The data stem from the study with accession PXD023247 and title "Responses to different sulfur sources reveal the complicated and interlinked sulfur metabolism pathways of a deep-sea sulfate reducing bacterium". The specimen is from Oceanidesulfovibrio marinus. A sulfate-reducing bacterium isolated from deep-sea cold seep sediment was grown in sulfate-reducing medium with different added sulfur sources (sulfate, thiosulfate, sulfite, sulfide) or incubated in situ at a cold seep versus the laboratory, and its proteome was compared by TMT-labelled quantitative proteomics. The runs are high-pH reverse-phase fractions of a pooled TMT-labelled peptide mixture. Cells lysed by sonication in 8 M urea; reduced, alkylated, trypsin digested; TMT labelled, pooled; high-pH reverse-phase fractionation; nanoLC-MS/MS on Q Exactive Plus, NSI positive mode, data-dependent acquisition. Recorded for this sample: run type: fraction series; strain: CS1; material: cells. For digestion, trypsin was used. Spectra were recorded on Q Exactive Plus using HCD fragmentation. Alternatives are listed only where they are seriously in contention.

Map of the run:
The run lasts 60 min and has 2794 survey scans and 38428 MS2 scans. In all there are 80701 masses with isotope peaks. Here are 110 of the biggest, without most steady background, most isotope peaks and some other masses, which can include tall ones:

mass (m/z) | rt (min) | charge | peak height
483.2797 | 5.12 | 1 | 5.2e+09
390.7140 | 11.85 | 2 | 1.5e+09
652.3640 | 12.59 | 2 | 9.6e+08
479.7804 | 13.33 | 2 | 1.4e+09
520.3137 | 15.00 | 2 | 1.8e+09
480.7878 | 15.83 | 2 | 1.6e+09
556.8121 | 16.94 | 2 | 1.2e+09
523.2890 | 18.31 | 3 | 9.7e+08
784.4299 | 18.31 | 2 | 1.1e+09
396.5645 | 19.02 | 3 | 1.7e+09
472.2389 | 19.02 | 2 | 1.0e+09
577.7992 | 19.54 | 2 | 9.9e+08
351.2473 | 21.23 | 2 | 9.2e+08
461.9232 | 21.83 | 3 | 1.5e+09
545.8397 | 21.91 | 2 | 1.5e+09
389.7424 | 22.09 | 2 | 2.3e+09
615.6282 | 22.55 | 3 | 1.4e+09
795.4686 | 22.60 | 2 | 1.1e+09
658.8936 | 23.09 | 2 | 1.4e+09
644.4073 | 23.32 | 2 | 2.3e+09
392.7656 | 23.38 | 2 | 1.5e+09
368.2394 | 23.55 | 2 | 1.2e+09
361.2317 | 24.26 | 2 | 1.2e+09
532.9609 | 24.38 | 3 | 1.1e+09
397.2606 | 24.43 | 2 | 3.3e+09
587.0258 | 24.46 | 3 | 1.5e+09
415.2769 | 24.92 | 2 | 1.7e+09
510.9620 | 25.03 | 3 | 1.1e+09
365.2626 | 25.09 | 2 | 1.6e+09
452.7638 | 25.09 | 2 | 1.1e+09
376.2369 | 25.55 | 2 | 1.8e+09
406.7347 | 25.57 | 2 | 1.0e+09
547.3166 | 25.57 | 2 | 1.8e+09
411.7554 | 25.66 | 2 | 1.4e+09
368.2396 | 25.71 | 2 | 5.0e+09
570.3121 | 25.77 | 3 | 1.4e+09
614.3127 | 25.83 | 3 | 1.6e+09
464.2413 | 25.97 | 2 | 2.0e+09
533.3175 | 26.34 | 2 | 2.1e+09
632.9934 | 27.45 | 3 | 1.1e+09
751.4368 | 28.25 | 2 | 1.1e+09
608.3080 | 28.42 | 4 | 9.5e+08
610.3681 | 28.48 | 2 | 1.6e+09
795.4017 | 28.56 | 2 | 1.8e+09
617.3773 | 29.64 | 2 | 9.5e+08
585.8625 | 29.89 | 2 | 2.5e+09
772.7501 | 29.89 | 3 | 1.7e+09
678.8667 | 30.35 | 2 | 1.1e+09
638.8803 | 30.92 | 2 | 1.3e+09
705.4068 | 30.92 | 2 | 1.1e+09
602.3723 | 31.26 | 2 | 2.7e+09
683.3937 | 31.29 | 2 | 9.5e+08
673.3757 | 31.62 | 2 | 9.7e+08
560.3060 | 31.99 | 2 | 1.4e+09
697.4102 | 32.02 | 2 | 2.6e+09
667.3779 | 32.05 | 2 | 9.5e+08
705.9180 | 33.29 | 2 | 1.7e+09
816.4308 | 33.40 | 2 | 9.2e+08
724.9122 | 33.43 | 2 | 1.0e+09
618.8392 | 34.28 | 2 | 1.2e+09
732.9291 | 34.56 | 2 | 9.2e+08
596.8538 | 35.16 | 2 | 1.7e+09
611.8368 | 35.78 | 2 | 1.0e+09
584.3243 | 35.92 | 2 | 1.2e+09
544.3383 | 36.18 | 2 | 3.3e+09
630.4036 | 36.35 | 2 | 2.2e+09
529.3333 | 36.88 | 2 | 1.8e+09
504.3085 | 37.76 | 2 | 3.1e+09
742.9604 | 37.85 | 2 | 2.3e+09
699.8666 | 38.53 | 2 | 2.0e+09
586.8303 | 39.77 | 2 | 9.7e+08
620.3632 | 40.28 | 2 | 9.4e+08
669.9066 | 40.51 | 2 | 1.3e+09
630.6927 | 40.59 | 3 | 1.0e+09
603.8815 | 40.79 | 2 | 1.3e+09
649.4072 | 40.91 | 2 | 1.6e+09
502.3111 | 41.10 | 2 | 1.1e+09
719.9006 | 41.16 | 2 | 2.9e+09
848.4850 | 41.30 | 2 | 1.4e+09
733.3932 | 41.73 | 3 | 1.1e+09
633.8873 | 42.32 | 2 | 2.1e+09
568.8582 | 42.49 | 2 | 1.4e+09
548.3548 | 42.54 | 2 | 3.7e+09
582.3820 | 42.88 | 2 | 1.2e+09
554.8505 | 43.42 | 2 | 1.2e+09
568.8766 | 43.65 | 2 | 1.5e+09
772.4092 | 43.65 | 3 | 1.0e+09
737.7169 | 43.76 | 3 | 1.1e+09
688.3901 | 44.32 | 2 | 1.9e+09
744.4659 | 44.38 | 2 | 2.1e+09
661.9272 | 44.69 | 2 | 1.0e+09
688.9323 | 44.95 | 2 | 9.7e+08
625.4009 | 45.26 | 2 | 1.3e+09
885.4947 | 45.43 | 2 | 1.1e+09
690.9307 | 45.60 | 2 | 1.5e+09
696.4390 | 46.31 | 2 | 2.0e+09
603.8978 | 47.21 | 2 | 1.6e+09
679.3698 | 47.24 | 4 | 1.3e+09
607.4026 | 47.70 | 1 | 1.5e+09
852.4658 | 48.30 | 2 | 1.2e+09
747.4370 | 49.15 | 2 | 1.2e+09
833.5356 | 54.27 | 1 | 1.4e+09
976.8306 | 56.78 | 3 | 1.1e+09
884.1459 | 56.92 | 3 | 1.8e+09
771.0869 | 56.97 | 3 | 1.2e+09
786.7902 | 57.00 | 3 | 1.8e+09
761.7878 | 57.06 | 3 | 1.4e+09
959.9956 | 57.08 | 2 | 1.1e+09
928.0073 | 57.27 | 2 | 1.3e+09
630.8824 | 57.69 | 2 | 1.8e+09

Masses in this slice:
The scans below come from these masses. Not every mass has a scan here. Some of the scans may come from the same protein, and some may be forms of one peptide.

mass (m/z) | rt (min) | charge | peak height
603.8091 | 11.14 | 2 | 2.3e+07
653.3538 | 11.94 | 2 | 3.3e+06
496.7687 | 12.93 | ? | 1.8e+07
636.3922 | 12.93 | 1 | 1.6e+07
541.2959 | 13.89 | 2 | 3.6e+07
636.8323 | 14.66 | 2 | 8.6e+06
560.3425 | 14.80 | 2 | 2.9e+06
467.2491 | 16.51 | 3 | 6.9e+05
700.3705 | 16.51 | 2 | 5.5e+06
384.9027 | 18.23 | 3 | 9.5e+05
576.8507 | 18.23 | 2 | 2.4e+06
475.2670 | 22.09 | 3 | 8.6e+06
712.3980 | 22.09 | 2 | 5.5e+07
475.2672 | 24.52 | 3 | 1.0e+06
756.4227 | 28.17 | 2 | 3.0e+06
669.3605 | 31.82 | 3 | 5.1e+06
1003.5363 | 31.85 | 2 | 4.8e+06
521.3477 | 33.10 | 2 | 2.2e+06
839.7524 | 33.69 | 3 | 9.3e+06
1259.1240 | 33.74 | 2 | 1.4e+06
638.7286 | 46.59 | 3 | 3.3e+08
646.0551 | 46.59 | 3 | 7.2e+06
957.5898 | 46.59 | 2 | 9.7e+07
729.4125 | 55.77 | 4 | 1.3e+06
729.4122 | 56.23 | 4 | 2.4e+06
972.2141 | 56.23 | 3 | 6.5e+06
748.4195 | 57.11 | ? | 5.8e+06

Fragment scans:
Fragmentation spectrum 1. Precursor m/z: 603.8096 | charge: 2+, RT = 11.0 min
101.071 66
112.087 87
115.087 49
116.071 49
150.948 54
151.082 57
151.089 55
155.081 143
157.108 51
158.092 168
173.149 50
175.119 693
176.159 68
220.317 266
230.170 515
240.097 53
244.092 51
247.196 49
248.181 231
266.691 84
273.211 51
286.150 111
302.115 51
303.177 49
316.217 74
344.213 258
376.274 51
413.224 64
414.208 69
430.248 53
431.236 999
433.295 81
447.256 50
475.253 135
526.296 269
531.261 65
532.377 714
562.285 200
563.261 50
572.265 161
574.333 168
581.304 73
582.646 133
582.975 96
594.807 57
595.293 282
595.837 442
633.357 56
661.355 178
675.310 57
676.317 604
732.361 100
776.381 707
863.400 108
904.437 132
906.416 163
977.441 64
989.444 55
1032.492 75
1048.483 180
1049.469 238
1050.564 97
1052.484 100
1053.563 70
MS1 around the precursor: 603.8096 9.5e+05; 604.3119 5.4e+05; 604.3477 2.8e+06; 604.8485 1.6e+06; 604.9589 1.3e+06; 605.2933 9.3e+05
Identified fragments: 175.119 y1 | 303.177 y2 | 431.236 y3 | 732.361 y6 | 863.400 y7 | 344.213 b1 | 475.253 b2 | 562.285 b3 | 661.355 b4 | 776.381 b5 | 904.437 b6 | 1032.492 b7 | 157.108 y1-H2O | 158.092 y1-NH3 | 286.150 y2-NH3 | 413.224 y3-H2O | 414.208 y3-NH3 | 316.217 a1 | 447.256 a2 | 633.357 a4 | 594.807 precursor-H2O++ | 595.293 precursor-NH3++ | 244.092 DQ internal | 101.071 Q immonium | 112.087 R-NH3 immonium | 230.170 tag ion
Putative peptide: [TMT6plex]-NMSVDQQR
Reliability: confident
Could also be: -
Source protein: Inosine-5'-monophosphate dehydrogenase (guaB, A0A6P1ZEJ9)

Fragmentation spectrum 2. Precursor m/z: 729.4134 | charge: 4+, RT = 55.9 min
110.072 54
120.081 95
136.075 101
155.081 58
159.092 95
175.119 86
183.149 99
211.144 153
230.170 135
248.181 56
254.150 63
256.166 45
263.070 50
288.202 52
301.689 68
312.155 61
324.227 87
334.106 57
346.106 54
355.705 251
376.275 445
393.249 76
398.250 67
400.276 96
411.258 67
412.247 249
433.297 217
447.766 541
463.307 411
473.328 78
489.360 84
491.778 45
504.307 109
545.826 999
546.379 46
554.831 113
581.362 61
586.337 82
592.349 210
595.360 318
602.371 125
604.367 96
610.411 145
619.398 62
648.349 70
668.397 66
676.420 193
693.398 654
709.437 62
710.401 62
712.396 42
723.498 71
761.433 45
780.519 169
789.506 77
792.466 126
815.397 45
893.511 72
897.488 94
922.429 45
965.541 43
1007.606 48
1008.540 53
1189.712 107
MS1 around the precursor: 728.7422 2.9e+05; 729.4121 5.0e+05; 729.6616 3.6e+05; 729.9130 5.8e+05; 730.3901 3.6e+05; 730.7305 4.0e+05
Identified fragments: 376.275 y1 | 463.307 y2 | 592.349 y3 | 693.398 y4 | 792.466 y5 | 893.511 y6 | 1008.540 y7 | 581.362 b3 | 710.401 b4 | 355.705 b4++ | 412.247 b5++ | 447.766 b6++ | 1007.606 b7 | 504.307 b7++ | 554.831 b8++ | 604.367 b9++ | 709.437 b11++ | 545.826 b8-H2O++ | 1189.712 b9-H2O | 595.360 b9-H2O++ | 183.149 PL-CO internal | 211.144 PL internal | 263.070 M[Oxidation]D internal | 324.227 PLL internal | 334.106 AM[Oxidation]D internal | 411.258 LTVP internal | 110.072 H immonium | 230.170 tag ion
Putative peptide: [TMT6plex]-LTHEIALTVPLLSAAM[Oxidation]DTVTESK[TMT6plex]
Reliability: confident
Could also be: -
Source protein: Inosine-5'-monophosphate dehydrogenase (guaB, A0A6P1ZEJ9)

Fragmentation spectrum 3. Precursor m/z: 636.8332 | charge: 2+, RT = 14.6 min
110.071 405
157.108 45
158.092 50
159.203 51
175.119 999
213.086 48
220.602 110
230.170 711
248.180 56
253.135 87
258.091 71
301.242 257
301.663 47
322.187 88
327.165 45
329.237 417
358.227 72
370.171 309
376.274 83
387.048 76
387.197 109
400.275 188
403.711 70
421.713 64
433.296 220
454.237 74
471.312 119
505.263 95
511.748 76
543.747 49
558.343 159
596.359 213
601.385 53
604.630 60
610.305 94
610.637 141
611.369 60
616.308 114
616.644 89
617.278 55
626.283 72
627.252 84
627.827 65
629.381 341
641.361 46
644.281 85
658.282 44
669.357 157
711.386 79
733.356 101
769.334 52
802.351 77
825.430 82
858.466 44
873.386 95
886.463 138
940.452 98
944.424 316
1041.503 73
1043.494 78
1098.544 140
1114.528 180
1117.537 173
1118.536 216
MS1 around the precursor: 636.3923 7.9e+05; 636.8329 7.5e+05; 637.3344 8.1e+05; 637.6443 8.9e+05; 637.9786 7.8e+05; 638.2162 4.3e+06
Identified fragments: 175.119 y1 | 387.197 y3 | 644.281 y5 | 802.351 y7 | 873.386 y8 | 944.424 y9 | 329.237 b1 | 400.275 b2 | 471.312 b3 | 558.343 b4 | 629.381 b5 | 886.463 b7 | 1098.544 b9 | 157.108 y1-H2O | 158.092 y1-NH3 | 370.171 y3-NH3 | 627.252 y5-NH3 | 611.369 b5-H2O | 301.242 a1 | 601.385 a5 | 858.466 a7 | 627.827 precursor-H2O++ | 213.086 PD internal | 258.091 PC[Carbamidomethyl] internal | 327.165 ASAP internal | 230.170 tag ion
Putative peptide: [TMT6plex]-VAASAPC[Carbamidomethyl]PDR
Reliability: confident
Could also be: -
Source protein: GIY-YIG nuclease family protein (E8L03_10630, A0ABX6NFL5)

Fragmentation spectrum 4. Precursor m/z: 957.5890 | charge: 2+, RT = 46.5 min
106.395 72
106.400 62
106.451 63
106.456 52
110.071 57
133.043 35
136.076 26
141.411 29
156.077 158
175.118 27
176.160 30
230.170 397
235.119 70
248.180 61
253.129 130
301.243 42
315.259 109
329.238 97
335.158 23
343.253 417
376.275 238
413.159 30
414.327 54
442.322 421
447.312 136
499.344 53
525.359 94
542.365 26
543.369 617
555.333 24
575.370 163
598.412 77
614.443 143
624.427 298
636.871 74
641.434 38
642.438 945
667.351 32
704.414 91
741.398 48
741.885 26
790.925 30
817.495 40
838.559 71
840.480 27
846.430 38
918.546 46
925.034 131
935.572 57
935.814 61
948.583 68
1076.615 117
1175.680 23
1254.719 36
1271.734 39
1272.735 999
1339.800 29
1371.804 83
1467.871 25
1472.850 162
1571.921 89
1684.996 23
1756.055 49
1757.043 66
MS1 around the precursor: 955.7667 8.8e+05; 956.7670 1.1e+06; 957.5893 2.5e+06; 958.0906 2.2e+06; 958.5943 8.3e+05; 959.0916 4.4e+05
Identified fragments: 376.275 y1 | 447.312 y2 | 575.370 y3 | 704.414 y4 | 817.495 y5 | 918.546 y6 | 1076.615 y8 | 1175.680 y9 | 1272.735 y10 | 636.871 y10++ | 1371.804 y11 | 1472.850 y12 | 1571.921 y13 | 343.253 b1 | 442.322 b2 | 543.369 b3 | 642.438 b4 | 838.559 b6 | 1339.800 b11 | 1467.871 b12 | 1254.719 y10-H2O | 525.359 b3-H2O | 624.427 b4-H2O | 315.259 a1 | 414.327 a2 | 614.443 a4 | 948.583 precursor-H2O++ | 230.170 tag ion
Putative peptide: [TMT6plex]-LVTVPVGTTLEQAK[TMT6plex]
Reliability: confident
Could also be: -
Source protein: Inosine-5'-monophosphate dehydrogenase (guaB, A0A6P1ZEJ9)

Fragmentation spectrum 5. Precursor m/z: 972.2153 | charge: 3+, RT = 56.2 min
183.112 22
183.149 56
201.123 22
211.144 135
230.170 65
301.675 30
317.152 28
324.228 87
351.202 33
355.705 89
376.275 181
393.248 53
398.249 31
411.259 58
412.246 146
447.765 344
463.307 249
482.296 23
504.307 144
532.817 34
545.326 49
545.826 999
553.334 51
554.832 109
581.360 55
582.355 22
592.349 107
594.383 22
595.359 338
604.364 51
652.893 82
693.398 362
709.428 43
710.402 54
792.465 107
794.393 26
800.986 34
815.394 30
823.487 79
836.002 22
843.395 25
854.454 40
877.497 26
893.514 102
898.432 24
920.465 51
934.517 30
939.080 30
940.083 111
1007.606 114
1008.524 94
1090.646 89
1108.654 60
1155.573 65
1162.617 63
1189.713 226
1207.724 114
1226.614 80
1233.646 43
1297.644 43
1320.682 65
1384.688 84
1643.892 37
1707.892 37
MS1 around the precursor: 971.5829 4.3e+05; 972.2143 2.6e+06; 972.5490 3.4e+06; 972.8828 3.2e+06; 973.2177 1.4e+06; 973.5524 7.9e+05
The same neutral mass as scan 2, in a different charge state and at about the same time. Shared peaks include scan 2's b9++, b11++, y1, y2, y3, y4, y5 and y6.
Identified fragments: 376.275 y1 | 463.307 y2 | 592.349 y3 | 693.398 y4 | 792.465 y5 | 893.514 y6 | 1155.573 y8 | 1226.614 y9 | 1297.644 y10 | 1384.688 y11 | 1707.892 y14 | 854.454 y14++ | 581.360 b3 | 710.402 b4 | 355.705 b4++ | 823.487 b5 | 412.246 b5++ | 447.765 b6++ | 1007.606 b7 | 504.307 b7++ | 1108.654 b8 | 554.832 b8++ | 1207.724 b9 | 604.364 b9++ | 652.893 b10++ | 709.428 b11++ | 1162.617 y9-CH4SO | 1233.646 y10-CH4SO | 1320.682 y11-CH4SO | 1090.646 b8-H2O | 545.826 b8-H2O++ | 1189.713 b9-H2O | 595.359 b9-H2O++ | 836.002 b14-H2O++ | 183.112 TV-H2O internal | 183.149 PL-CO internal | 201.123 TV internal | 211.144 PL internal | 324.228 PLL internal | 411.259 LTVP internal | 482.296 PLLSA internal | 553.334 PLLSAA internal | 230.170 tag ion
Putative peptide: [TMT6plex]-LTHEIALTVPLLSAAM[Oxidation]DTVTESK[TMT6plex]
Reliability: confident
Could also be: -
Source protein: Inosine-5'-monophosphate dehydrogenase (guaB, A0A6P1ZEJ9)

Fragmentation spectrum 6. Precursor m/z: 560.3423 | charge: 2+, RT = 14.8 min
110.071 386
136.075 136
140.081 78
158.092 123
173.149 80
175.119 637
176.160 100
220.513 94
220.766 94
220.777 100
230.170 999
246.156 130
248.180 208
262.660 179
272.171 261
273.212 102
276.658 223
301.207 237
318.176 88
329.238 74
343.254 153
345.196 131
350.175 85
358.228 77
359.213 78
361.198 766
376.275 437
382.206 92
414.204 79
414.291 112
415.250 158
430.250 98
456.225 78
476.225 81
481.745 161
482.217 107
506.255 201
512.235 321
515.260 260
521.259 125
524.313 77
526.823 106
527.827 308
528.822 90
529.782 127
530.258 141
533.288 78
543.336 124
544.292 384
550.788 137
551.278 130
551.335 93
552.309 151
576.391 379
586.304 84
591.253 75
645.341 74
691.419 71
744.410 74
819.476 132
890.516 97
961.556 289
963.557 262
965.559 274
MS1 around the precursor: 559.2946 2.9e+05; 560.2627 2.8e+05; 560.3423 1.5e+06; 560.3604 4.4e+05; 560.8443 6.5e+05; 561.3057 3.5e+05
Identified fragments: 376.275 y1 | 576.391 y3 | 691.419 y4 | 819.476 y6 | 301.207 b1 | 358.228 b2 | 544.292 b4 | 645.341 b5 | 744.410 b6 | 273.212 a1 | 551.335 precursor-H2O++ | 230.170 tag ion
Putative peptide: [TMT6plex]-AGADTVK[TMT6plex]
Reliability: confident
Could also be: -
Source protein: Inosine-5'-monophosphate dehydrogenase (guaB, A0A6P1ZEJ9)

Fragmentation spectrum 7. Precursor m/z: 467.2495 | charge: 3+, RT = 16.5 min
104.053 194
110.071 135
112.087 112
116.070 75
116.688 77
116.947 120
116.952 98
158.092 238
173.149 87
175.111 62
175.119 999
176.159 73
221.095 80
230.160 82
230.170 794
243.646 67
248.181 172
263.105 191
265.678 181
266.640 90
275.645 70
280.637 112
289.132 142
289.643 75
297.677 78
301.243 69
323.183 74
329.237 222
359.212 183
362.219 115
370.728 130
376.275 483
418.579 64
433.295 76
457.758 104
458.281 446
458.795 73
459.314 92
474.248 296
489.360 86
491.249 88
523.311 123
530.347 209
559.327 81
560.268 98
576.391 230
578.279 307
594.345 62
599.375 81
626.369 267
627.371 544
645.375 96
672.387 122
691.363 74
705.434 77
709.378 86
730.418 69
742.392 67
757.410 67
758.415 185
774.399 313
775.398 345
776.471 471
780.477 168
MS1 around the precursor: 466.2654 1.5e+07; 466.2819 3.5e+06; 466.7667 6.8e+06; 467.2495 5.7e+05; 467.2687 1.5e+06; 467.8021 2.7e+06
Identified fragments: 376.275 y1 | 523.311 y2 | 594.345 y3 | 297.677 y3++ | 709.378 y4 | 491.249 b3 | 578.279 b4 | 691.363 b5 | 459.314 y2-CH4SO | 530.347 y3-CH4SO | 265.678 y3-CH4SO++ | 645.375 y4-CH4SO | 560.268 b4-H2O | 742.392 b6-CH4SO | 104.053 M immonium | 230.170 tag ion
Putative peptide: [TMT6plex]-GM[Oxidation]GSIDAM[Oxidation]K[TMT6plex]
Reliability: fairly confident
Could also be: -
Source protein: Inosine-5'-monophosphate dehydrogenase (guaB, A0A6P1ZEJ9)

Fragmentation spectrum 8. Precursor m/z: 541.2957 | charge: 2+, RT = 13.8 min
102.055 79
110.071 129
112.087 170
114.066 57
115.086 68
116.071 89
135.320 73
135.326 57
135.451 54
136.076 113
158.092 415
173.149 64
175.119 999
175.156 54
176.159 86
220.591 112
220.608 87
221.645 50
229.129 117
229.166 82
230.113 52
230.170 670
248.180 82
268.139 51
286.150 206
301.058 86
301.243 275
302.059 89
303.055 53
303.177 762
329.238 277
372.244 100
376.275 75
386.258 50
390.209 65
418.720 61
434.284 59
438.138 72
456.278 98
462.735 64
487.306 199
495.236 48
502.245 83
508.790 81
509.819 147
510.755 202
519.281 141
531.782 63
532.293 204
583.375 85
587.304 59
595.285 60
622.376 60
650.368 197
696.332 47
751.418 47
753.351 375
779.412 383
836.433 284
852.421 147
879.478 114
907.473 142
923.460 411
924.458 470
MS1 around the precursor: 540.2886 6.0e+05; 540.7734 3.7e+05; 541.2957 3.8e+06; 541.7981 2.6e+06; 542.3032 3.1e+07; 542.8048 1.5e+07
Identified fragments: 175.119 y1 | 303.177 y3 | 595.285 y5 | 696.332 y6 | 753.351 y7 | 329.238 b1 | 386.258 b2 | 487.306 b3 | 650.368 b4 | 779.412 b5 | 836.433 b6 | 907.473 b7 | 158.092 y1-NH3 | 229.129 y2-NH3 | 286.150 y3-NH3 | 301.243 a1 | 622.376 a4 | 751.418 a5 | 879.478 a7 | 532.293 precursor-H2O++ | 102.055 E immonium | 112.087 R-NH3 immonium | 136.076 Y immonium | 230.170 tag ion
Putative peptide: [TMT6plex]-VGTYEGAR
Reliability: confident
Could also be: -
Source protein: Inosine-5'-monophosphate dehydrogenase (guaB, A0A6P1ZEJ9)

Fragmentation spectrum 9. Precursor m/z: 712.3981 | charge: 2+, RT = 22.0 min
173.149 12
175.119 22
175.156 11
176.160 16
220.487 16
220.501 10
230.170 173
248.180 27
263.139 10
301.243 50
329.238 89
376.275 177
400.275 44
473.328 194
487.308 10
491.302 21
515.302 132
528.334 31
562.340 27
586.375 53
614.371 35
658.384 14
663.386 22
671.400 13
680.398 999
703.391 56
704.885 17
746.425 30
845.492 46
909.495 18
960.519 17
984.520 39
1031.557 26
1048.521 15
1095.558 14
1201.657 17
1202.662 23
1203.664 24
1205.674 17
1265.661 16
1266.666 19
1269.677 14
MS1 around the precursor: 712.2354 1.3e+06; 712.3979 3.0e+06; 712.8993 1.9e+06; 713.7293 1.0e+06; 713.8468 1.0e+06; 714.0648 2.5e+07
Identified fragments: 376.275 y1 | 491.302 y2 | 562.340 y3 | 663.386 y4 | 909.495 y6 | 1095.558 y8 | 329.238 b1 | 400.275 b2 | 515.302 b3 | 614.371 b4 | 1048.521 b8 | 746.425 y5-CH4SO | 845.492 y6-CH4SO | 960.519 y7-CH4SO | 1031.557 y8-CH4SO | 984.520 b8-CH4SO | 301.243 a1 | 487.308 a3 | 586.375 a4 | 680.398 precursor-CH4SO++ | 703.391 precursor-H2O++ | 230.170 tag ion
Putative peptide: [TMT6plex]-VADVM[Oxidation]TADK[TMT6plex]
Reliability: confident
Could also be: -
Source protein: Inosine-5'-monophosphate dehydrogenase (guaB, A0A6P1ZEJ9)

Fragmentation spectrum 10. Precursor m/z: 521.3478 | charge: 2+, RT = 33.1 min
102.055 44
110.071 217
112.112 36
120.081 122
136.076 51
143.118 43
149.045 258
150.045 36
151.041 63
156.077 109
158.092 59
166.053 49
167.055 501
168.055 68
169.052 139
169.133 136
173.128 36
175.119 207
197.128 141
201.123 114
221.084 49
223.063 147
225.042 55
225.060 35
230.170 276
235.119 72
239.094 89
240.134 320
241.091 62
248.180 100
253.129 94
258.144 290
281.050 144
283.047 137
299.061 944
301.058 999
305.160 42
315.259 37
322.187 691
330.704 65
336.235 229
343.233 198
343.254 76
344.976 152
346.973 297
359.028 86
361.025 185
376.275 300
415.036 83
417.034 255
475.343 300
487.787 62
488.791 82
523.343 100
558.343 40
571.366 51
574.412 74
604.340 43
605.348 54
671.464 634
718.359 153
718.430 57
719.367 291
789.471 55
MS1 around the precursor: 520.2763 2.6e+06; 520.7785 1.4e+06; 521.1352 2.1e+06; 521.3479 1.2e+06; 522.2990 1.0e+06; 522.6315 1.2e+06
Identified fragments: 376.275 y1 | 475.343 y2 | 574.412 y3 | 671.464 y4 | 336.235 y4++ | 201.123 b2 | 258.144 b3 | 240.134 b3-H2O | 173.128 a2 | 230.170 tag ion
Putative peptide: ISGLPVVK[TMT6plex]
Reliability: confident
Could also be: -
Source protein: Inosine-5'-monophosphate dehydrogenase (guaB, A0A6P1ZEJ9)

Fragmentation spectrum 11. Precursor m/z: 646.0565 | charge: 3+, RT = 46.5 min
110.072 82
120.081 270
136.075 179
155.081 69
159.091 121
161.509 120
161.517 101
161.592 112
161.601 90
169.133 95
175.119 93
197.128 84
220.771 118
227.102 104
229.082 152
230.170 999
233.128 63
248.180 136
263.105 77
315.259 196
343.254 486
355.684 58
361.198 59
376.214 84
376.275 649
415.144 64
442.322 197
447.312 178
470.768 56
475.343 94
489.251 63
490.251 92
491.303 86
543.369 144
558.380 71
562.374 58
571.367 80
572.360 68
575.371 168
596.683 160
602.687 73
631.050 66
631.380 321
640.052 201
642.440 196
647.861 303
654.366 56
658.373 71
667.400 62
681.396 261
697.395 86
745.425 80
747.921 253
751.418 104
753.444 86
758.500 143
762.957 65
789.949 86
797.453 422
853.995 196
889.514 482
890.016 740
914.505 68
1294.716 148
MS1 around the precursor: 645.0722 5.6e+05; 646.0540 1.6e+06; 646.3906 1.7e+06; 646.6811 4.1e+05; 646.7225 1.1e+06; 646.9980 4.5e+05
Relative to scan 4, the neutral mass is about 21.98 Da heavier. Recurring here: that scan's b1, b2, b3, b4, y1, y2 and y3. Shifted by that mass, divided by the ion's charge: that scan's y10 to 1294.716, y10++ to 647.861.
Identified fragments: 376.275 y1 | 447.312 y2 | 575.371 y3 | 470.768 y6++ | 1294.716 y10 | 647.861 y10++ | 697.395 y11++ | 747.921 y12++ | 797.453 y13++ | 343.254 b1 | 442.322 b2 | 543.369 b3 | 642.440 b4 | 315.259 a1 | 640.052 precursor-H2O+++ | 230.170 tag ion
Putative peptide: [TMT6plex]-LVTVPVGTTLEQAK[TMT6plex] and a sodium ion in place of a proton (+21.982 Da), position not fixed by the fragments
Reliability: fairly confident
Could also be: -
Source protein: Inosine-5'-monophosphate dehydrogenase (guaB, A0A6P1ZEJ9)

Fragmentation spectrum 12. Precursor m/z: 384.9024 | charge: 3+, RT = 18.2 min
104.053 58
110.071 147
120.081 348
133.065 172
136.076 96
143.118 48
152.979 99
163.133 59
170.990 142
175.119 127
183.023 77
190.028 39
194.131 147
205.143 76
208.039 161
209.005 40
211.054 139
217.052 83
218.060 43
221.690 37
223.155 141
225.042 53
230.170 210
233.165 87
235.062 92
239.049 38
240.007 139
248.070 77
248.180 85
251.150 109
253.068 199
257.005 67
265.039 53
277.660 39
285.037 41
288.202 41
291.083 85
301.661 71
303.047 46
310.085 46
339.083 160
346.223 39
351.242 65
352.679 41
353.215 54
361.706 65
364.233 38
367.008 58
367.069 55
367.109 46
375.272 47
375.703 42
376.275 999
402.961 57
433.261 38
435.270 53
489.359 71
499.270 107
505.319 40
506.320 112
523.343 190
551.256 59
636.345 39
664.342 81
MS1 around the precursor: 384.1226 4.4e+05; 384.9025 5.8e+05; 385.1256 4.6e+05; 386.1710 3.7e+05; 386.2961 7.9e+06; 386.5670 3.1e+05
Identified fragments: 376.275 y1 | 489.359 y2 | 251.150 b2 | 364.233 b3 | 435.270 b4 | 664.342 b7 | 346.223 b3-H2O | 223.155 a2 | 636.345 a7 | 110.071 H immonium | 230.170 tag ion
Putative peptide: HIIADGGIK[TMT6plex]
Reliability: confident
Could also be: -
Source protein: Inosine-5'-monophosphate dehydrogenase (guaB, A0A6P1ZEJ9)

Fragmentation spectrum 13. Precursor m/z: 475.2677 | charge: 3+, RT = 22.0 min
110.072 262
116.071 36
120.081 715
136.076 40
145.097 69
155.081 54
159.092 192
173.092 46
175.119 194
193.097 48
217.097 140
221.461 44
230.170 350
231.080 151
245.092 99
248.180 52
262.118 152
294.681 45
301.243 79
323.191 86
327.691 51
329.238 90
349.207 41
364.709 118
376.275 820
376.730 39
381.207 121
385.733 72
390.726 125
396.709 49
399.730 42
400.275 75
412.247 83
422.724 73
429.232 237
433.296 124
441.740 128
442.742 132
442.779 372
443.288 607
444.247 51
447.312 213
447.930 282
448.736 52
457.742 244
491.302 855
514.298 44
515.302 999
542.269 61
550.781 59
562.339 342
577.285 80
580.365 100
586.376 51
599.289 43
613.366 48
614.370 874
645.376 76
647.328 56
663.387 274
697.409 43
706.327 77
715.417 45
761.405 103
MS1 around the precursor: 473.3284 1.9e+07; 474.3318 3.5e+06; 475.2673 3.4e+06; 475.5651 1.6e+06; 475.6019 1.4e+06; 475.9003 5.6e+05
Same neutral mass as scan 9, in a different charge state and at about the same time. The peaks in common include that scan's b1, b2, b3, b4, y1, y2, y3 and y4.
Identified fragments: 376.275 y1 | 491.302 y2 | 562.339 y3 | 663.387 y4 | 329.238 b1 | 400.275 b2 | 515.302 b3 | 614.370 b4 | 761.405 b5 | 645.376 y4-H2O | 323.191 y4-H2O++ | 396.709 y5-H2O++ | 697.409 b5-CH4SO | 301.243 a1 | 586.376 a4 | 145.097 TA-CO internal | 155.081 TA-H2O internal | 173.092 TA internal | 230.170 tag ion
Putative peptide: [TMT6plex]-VADVM[Oxidation]TADK[TMT6plex]
Reliability: confident
Could also be: -
Source protein: Inosine-5'-monophosphate dehydrogenase (guaB, A0A6P1ZEJ9)

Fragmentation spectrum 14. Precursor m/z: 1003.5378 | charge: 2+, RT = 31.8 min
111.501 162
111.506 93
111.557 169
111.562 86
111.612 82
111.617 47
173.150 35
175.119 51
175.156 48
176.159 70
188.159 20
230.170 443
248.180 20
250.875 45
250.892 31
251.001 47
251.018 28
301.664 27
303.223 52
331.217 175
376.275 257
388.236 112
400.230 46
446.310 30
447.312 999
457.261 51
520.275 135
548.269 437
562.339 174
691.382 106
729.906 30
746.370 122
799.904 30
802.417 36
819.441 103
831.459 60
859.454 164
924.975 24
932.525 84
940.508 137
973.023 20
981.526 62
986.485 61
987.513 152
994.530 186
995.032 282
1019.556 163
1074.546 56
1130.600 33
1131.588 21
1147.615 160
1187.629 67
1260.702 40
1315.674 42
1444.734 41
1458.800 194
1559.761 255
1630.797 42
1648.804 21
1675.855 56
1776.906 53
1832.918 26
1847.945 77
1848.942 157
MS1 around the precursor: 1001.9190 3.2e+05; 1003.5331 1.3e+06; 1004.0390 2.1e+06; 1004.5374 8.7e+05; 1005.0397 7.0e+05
Identified fragments: 376.275 y1 | 447.312 y2 | 562.339 y3 | 691.382 y4 | 819.441 y5 | 932.525 y6 | 1019.556 y7 | 1147.615 y8 | 1260.702 y9 | 1458.800 y11 | 729.906 y11++ | 1675.855 y13 | 331.217 b1 | 388.236 b2 | 548.269 b3 | 746.370 b5 | 859.454 b6 | 987.513 b7 | 1074.546 b8 | 1187.629 b9 | 1444.734 b11 | 1559.761 b12 | 1630.797 b13 | 802.417 y5-NH3 | 303.223 a1 | 520.275 a3 | 831.459 a6 | 994.530 precursor-H2O++ | 230.170 tag ion | 995.032 precursor-H2O++ M+1
Putative peptide: [TMT6plex]-TGC[Carbamidomethyl]PTIQSLQEDAK[TMT6plex]
Reliability: confident
Could also be: -
Source protein: Inosine-5'-monophosphate dehydrogenase (guaB, A0A6P1ZEJ9)

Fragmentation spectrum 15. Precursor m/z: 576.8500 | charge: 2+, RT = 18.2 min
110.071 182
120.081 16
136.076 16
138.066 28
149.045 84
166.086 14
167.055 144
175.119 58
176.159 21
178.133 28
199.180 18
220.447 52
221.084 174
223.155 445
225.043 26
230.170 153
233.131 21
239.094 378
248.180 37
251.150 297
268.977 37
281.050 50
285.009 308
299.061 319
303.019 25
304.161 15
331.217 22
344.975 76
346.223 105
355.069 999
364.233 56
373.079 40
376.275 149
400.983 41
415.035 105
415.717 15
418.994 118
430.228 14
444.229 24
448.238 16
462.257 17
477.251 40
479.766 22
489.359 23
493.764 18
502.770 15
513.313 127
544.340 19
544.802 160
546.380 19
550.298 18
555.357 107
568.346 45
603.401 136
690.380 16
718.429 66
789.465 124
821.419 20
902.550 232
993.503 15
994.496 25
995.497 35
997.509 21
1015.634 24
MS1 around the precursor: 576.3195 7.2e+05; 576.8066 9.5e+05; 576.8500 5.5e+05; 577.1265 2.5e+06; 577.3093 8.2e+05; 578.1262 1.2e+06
Same neutral mass as scan 12, at another charge and at about the same time. The peaks in common include that scan's b2, b3, y1 and y2.
Identified fragments: 376.275 y1 | 489.359 y2 | 546.380 y3 | 603.401 y4 | 718.429 y5 | 789.465 y6 | 902.550 y7 | 1015.634 y8 | 251.150 b2 | 364.233 b3 | 550.298 b5 | 304.161 b6++ | 346.223 b3-H2O | 223.155 a2 | 110.071 H immonium | 230.170 tag ion
Putative peptide: HIIADGGIK[TMT6plex]
Reliability: confident
Could also be: -
Source protein: Inosine-5'-monophosphate dehydrogenase (guaB, A0A6P1ZEJ9)

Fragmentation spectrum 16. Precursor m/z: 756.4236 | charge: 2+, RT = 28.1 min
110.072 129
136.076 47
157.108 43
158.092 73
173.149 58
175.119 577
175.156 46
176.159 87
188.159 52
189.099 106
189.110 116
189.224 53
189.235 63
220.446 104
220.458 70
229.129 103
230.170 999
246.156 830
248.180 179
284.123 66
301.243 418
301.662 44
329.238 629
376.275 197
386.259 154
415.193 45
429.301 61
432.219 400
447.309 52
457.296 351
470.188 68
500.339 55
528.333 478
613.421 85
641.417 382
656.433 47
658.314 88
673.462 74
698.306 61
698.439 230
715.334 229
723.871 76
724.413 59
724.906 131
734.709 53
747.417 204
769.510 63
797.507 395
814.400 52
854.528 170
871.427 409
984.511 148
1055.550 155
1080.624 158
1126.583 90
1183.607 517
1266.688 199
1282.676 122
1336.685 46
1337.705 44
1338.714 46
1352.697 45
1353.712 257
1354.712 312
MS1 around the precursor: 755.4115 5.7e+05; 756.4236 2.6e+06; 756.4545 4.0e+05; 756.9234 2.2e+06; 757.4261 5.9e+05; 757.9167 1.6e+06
Identified fragments: 175.119 y1 | 246.156 y2 | 432.219 y4 | 658.314 y6 | 715.334 y7 | 814.400 y8 | 871.427 y9 | 984.511 y10 | 1055.550 y11 | 1126.583 y12 | 1183.607 y13 | 329.238 b1 | 386.259 b2 | 457.296 b3 | 528.333 b4 | 641.417 b5 | 698.439 b6 | 797.507 b7 | 854.528 b8 | 1080.624 b10 | 1266.688 b12 | 157.108 y1-H2O | 158.092 y1-NH3 | 229.129 y2-NH3 | 415.193 y4-NH3 | 698.306 y7-NH3 | 301.243 a1 | 429.301 a3 | 500.339 a4 | 613.421 a5 | 769.510 a7 | 747.417 precursor-H2O++ | 284.123 GPE internal | 230.170 tag ion
Putative peptide: [TMT6plex]-VGAAIGVGPEGEAR
Reliability: confident
Could also be: -
Source protein: Inosine-5'-monophosphate dehydrogenase (guaB, A0A6P1ZEJ9)

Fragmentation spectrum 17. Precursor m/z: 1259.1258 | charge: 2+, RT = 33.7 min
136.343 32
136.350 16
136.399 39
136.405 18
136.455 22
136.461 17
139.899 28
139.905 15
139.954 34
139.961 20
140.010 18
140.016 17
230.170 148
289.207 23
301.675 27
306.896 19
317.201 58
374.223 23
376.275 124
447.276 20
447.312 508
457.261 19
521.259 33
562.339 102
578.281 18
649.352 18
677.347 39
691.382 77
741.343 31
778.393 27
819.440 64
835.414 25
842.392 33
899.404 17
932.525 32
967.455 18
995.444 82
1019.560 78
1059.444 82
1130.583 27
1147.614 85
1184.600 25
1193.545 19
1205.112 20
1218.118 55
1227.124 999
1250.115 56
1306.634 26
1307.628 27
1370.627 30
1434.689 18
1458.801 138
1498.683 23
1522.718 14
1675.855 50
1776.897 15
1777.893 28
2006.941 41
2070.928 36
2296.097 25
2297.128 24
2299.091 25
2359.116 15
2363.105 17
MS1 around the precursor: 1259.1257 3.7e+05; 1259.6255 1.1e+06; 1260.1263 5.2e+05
Against scan 14, the neutral mass is about 511.18 Da heavier. Recurring here: scan 14's y3, y4, y5, y6, y7, y8, y11 and y13. Shifted by that mass: scan 14's b1 to 842.392 (b6 here), b2 to 899.404 (b7 here), b3 to 1059.444 (b8 here), b6 to 1370.627 (b11 here), b7 to 1498.683 (b12 here).
Identified fragments: 376.275 y1 | 447.312 y2 | 562.339 y3 | 691.382 y4 | 819.440 y5 | 932.525 y6 | 1019.560 y7 | 1147.614 y8 | 1458.801 y11 | 1675.855 y13 | 1776.897 y14 | 317.201 b1 | 374.223 b2 | 521.259 b3 | 578.281 b4 | 741.343 b5 | 842.392 b6 | 899.404 b7 | 1059.444 b8 | 1370.627 b11 | 1498.683 b12 | 2070.928 b17 | 1130.583 y8-NH3 | 457.261 b3-CH4SO | 677.347 b5-CH4SO | 778.393 b6-CH4SO | 835.414 b7-CH4SO | 995.444 b8-CH4SO | 1193.545 b10-CH4SO | 1306.634 b11-CH4SO | 1434.689 b12-CH4SO | 2006.941 b17-CH4SO | 289.207 a1 | 1227.124 precursor-CH4SO++ | 1250.115 precursor-H2O++ | 230.170 tag ion | 1307.628 b11-CH4SO M+1 | 1777.893 y14 M+1
Putative peptide: [TMT6plex]-SGM[Oxidation]GYTGC[Carbamidomethyl]PTIQSLQEDAK[TMT6plex]
Reliability: confident
Could also be: -
Source protein: Inosine-5'-monophosphate dehydrogenase (guaB, A0A6P1ZEJ9)

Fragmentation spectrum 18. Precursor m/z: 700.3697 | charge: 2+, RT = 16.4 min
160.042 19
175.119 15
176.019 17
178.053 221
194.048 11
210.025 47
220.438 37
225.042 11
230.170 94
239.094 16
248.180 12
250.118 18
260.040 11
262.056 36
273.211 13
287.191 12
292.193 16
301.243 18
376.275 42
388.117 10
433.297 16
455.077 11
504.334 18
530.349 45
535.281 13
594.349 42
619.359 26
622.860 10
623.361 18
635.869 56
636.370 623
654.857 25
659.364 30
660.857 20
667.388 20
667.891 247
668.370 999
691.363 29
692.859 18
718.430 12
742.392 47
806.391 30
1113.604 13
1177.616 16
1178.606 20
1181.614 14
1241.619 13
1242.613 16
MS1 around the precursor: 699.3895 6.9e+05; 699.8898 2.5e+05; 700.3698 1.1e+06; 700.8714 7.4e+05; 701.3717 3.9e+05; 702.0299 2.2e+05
The same neutral mass as scan 7, in a different charge state and at about the same time. Recurring here: that scan's b5, y1 and y3.
Identified fragments: 376.275 y1 | 594.349 y3 | 287.191 b1 | 691.363 b5 | 806.391 b6 | 530.349 y3-CH4SO | 742.392 b6-CH4SO | 668.370 precursor-CH4SO++ | 230.170 tag ion
Putative peptide: [TMT6plex]-GM[Oxidation]GSIDAM[Oxidation]K[TMT6plex]
Reliability: fairly confident
Could also be: -
Source protein: Inosine-5'-monophosphate dehydrogenase (guaB, A0A6P1ZEJ9)

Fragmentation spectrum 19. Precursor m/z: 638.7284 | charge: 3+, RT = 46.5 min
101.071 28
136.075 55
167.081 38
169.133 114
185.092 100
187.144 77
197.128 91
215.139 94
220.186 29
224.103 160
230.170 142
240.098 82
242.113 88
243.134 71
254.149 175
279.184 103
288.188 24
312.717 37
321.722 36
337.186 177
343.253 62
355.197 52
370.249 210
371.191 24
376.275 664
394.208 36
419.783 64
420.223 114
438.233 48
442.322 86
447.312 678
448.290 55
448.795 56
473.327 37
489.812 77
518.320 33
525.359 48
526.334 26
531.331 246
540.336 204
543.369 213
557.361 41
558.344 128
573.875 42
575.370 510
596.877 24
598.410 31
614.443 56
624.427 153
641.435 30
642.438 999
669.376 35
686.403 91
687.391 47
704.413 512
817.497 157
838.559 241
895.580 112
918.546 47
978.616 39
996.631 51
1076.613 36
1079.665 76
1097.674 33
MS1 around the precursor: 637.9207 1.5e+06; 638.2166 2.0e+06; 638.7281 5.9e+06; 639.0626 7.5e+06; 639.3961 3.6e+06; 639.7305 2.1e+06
The same neutral mass as scan 4, in a different charge state and at about the same time. Recurring here: scan 4's b6, y1, y2, y3, y4, y5, y6 and y8.
Identified fragments: 376.275 y1 | 447.312 y2 | 575.370 y3 | 288.188 y3++ | 704.413 y4 | 817.497 y5 | 918.546 y6 | 1076.613 y8 | 686.403 y11++ | 343.253 b1 | 442.322 b2 | 543.369 b3 | 642.438 b4 | 838.559 b6 | 895.580 b7 | 996.631 b8 | 1097.674 b9 | 557.361 y3-H2O | 558.344 y3-NH3 | 687.391 y4-NH3 | 525.359 b3-H2O | 624.427 b4-H2O | 978.616 b8-H2O | 1079.665 b9-H2O | 614.443 a4 | 169.133 VP-CO internal | 187.144 TL-CO internal | 197.128 VP internal | 215.139 TL internal | 243.134 LE internal | 254.149 PVG internal | 355.197 PVGT internal | 371.191 LEQ internal | 101.071 Q immonium | 230.170 tag ion
Putative peptide: [TMT6plex]-LVTVPVGTTLEQAK[TMT6plex]
Reliability: confident
Could also be: -
Source protein: Inosine-5'-monophosphate dehydrogenase (guaB, A0A6P1ZEJ9)

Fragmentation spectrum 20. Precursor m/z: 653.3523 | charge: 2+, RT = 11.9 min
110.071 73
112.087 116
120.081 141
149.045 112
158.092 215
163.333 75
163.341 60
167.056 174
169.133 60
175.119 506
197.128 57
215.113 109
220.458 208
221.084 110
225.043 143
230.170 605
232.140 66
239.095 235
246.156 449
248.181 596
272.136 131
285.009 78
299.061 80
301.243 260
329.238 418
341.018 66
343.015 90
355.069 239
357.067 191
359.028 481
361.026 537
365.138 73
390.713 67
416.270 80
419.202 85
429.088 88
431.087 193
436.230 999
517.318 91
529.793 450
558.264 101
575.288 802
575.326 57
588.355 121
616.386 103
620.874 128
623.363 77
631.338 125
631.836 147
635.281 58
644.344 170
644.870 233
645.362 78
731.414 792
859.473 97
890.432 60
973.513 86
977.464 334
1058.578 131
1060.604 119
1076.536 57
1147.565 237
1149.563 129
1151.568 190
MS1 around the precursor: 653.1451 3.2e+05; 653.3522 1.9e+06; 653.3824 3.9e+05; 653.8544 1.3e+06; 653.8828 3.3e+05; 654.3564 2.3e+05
Identified fragments: 175.119 y1 | 232.140 y2 | 575.288 y5 | 890.432 y8 | 977.464 y9 | 329.238 b1 | 416.270 b2 | 517.318 b3 | 616.386 b4 | 731.414 b5 | 859.473 b6 | 973.513 b7 | 158.092 y1-NH3 | 215.113 y2-NH3 | 558.264 y5-NH3 | 301.243 a1 | 644.344 precursor-H2O++ | 112.087 R-NH3 immonium | 230.170 tag ion
Putative peptide: [TMT6plex]-VSTVDQNTGR
Reliability: confident
Could also be: -
Source protein: Recombinase family protein (E8L03_03380, A0ABX6NBQ8)

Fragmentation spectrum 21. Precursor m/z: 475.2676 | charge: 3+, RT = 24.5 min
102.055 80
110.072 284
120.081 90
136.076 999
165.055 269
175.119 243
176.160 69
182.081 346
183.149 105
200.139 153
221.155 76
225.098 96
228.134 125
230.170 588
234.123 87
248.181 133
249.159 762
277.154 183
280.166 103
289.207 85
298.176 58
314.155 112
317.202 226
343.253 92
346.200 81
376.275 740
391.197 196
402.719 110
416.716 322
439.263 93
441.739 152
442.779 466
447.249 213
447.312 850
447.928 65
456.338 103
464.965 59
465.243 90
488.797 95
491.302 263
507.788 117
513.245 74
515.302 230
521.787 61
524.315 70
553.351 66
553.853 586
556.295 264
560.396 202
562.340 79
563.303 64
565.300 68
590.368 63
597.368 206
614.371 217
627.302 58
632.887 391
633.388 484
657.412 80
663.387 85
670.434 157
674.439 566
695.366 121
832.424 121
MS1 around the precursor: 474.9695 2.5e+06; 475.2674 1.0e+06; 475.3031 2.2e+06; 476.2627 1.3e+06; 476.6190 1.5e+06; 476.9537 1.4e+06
Same precursor as scan 13, but 3 min later. Shared peaks include that scan's b3, b4, y1, y2, y3 and y4.
Identified fragments: 376.275 y1 | 491.302 y2 | 562.340 y3 | 663.387 y4 | 515.302 b3 | 614.371 b4 | 230.170 tag ion
Putative peptide: [TMT6plex]-VADVM[Oxidation]TADK[TMT6plex]
Reliability: fairly confident
Could also be: -
Source protein: Inosine-5'-monophosphate dehydrogenase (guaB, A0A6P1ZEJ9)

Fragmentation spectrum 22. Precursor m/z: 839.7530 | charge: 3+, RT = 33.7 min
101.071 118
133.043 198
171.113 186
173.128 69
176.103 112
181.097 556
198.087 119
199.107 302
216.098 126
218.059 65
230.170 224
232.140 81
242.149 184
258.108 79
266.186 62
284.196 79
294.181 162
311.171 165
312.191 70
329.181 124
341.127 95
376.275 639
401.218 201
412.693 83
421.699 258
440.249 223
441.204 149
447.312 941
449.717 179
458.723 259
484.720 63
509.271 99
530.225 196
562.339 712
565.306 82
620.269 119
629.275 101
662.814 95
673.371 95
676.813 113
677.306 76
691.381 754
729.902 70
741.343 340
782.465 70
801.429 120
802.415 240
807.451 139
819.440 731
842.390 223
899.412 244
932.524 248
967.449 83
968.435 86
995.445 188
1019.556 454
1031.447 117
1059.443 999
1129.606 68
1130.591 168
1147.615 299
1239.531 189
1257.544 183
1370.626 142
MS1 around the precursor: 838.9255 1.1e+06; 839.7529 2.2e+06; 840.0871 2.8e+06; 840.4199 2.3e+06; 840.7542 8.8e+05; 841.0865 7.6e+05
Same neutral mass as scan 17, in a different charge state and at about the same time. Shared peaks include scan 17's y1, y2, y3, y4, y5, y6, y7 and y8.
Identified fragments: 376.275 y1 | 447.312 y2 | 562.339 y3 | 691.381 y4 | 819.440 y5 | 932.524 y6 | 1019.556 y7 | 1147.615 y8 | 729.902 y11++ | 741.343 b5 | 842.390 b6 | 899.412 b7 | 1059.443 b8 | 1257.544 b10 | 1370.626 b11 | 673.371 y4-H2O | 801.429 y5-H2O | 802.415 y5-NH3 | 401.218 y5-H2O++ | 1129.606 y8-H2O | 1130.591 y8-NH3 | 565.306 y8-H2O++ | 995.445 b8-CH4SO | 1239.531 b10-H2O | 1031.447 a8 | 171.113 PT-CO internal | 181.097 PT-H2O internal | 198.087 QS-H2O internal | 199.107 PT internal | 216.098 QS internal | 218.059 GC[Carbamidomethyl] internal | 242.149 IQ internal | 258.108 QE internal | 294.181 PTI-H2O internal | 311.171 IQS-H2O internal | 312.191 PTI internal | 329.181 IQS internal | 440.249 PTIQ internal | 101.071 Q immonium | 133.043 C(cam) immonium | 230.170 tag ion
Putative peptide: [TMT6plex]-SGM[Oxidation]GYTGC[Carbamidomethyl]PTIQSLQEDAK[TMT6plex]
Reliability: confident
Could also be: -
Source protein: Inosine-5'-monophosphate dehydrogenase (guaB, A0A6P1ZEJ9)

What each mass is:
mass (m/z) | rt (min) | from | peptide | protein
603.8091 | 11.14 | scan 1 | [TMT6plex]-NMSVDQQR | guaB
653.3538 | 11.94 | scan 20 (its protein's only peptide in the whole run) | [TMT6plex]-VSTVDQNTGR | Recombinase family protein (A0ABX6NBQ8) (rests on one peptide)
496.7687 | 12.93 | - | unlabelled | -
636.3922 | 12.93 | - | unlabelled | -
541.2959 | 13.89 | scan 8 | [TMT6plex]-VGTYEGAR | guaB
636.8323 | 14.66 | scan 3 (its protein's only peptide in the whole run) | [TMT6plex]-VAASAPC[Carbamidomethyl]PDR | GIY-YIG nuclease family protein (A0ABX6NFL5) (rests on one peptide)
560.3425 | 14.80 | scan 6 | [TMT6plex]-AGADTVK[TMT6plex] | guaB
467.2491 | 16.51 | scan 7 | [TMT6plex]-GM[Oxidation]GSIDAM[Oxidation]K[TMT6plex] | guaB
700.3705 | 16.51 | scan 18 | [TMT6plex]-GM[Oxidation]GSIDAM[Oxidation]K[TMT6plex] | guaB
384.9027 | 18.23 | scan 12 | HIIADGGIK[TMT6plex] | guaB
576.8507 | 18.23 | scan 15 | HIIADGGIK[TMT6plex] | guaB
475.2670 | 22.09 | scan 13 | [TMT6plex]-VADVM[Oxidation]TADK[TMT6plex] | guaB
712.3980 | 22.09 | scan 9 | [TMT6plex]-VADVM[Oxidation]TADK[TMT6plex] | guaB
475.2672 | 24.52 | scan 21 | [TMT6plex]-VADVM[Oxidation]TADK[TMT6plex] | guaB
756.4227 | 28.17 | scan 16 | [TMT6plex]-VGAAIGVGPEGEAR | guaB
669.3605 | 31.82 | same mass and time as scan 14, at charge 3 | [TMT6plex]-TGC[Carbamidomethyl]PTIQSLQEDAK[TMT6plex] | guaB
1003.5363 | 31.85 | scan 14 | [TMT6plex]-TGC[Carbamidomethyl]PTIQSLQEDAK[TMT6plex] | guaB
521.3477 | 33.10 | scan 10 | ISGLPVVK[TMT6plex] | guaB
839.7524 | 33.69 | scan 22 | [TMT6plex]-SGM[Oxidation]GYTGC[Carbamidomethyl]PTIQSLQEDAK[TMT6plex] | guaB
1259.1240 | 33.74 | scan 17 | [TMT6plex]-SGM[Oxidation]GYTGC[Carbamidomethyl]PTIQSLQEDAK[TMT6plex] | guaB
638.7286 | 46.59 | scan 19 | [TMT6plex]-LVTVPVGTTLEQAK[TMT6plex] | guaB
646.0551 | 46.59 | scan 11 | [TMT6plex]-LVTVPVGTTLEQAK[TMT6plex] and a sodium ion in place of a proton (+21.982 Da), position not fixed by the fragments | guaB
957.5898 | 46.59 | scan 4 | [TMT6plex]-LVTVPVGTTLEQAK[TMT6plex] | guaB
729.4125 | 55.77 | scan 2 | [TMT6plex]-LTHEIALTVPLLSAAM[Oxidation]DTVTESK[TMT6plex] | guaB
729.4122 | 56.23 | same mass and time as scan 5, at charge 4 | [TMT6plex]-LTHEIALTVPLLSAAM[Oxidation]DTVTESK[TMT6plex] | guaB
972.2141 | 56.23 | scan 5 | [TMT6plex]-LTHEIALTVPLLSAAM[Oxidation]DTVTESK[TMT6plex] | guaB
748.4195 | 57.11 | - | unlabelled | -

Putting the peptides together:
- Scans 1, 2, 4, 5, 6, 7, 8, 9, 10, 11, 12, 13, 14, 15, 16, 17, 18, 19, 21 and 22: 12 peptides of Inosine-5'-monophosphate dehydrogenase (guaB, A0A6P1ZEJ9). These scans cover residues 34-56, 73-80, 118-125, 148-170, 218-231, 276-283, 288-294, 332-340, 385-393 and 440-458 of its 489 residues.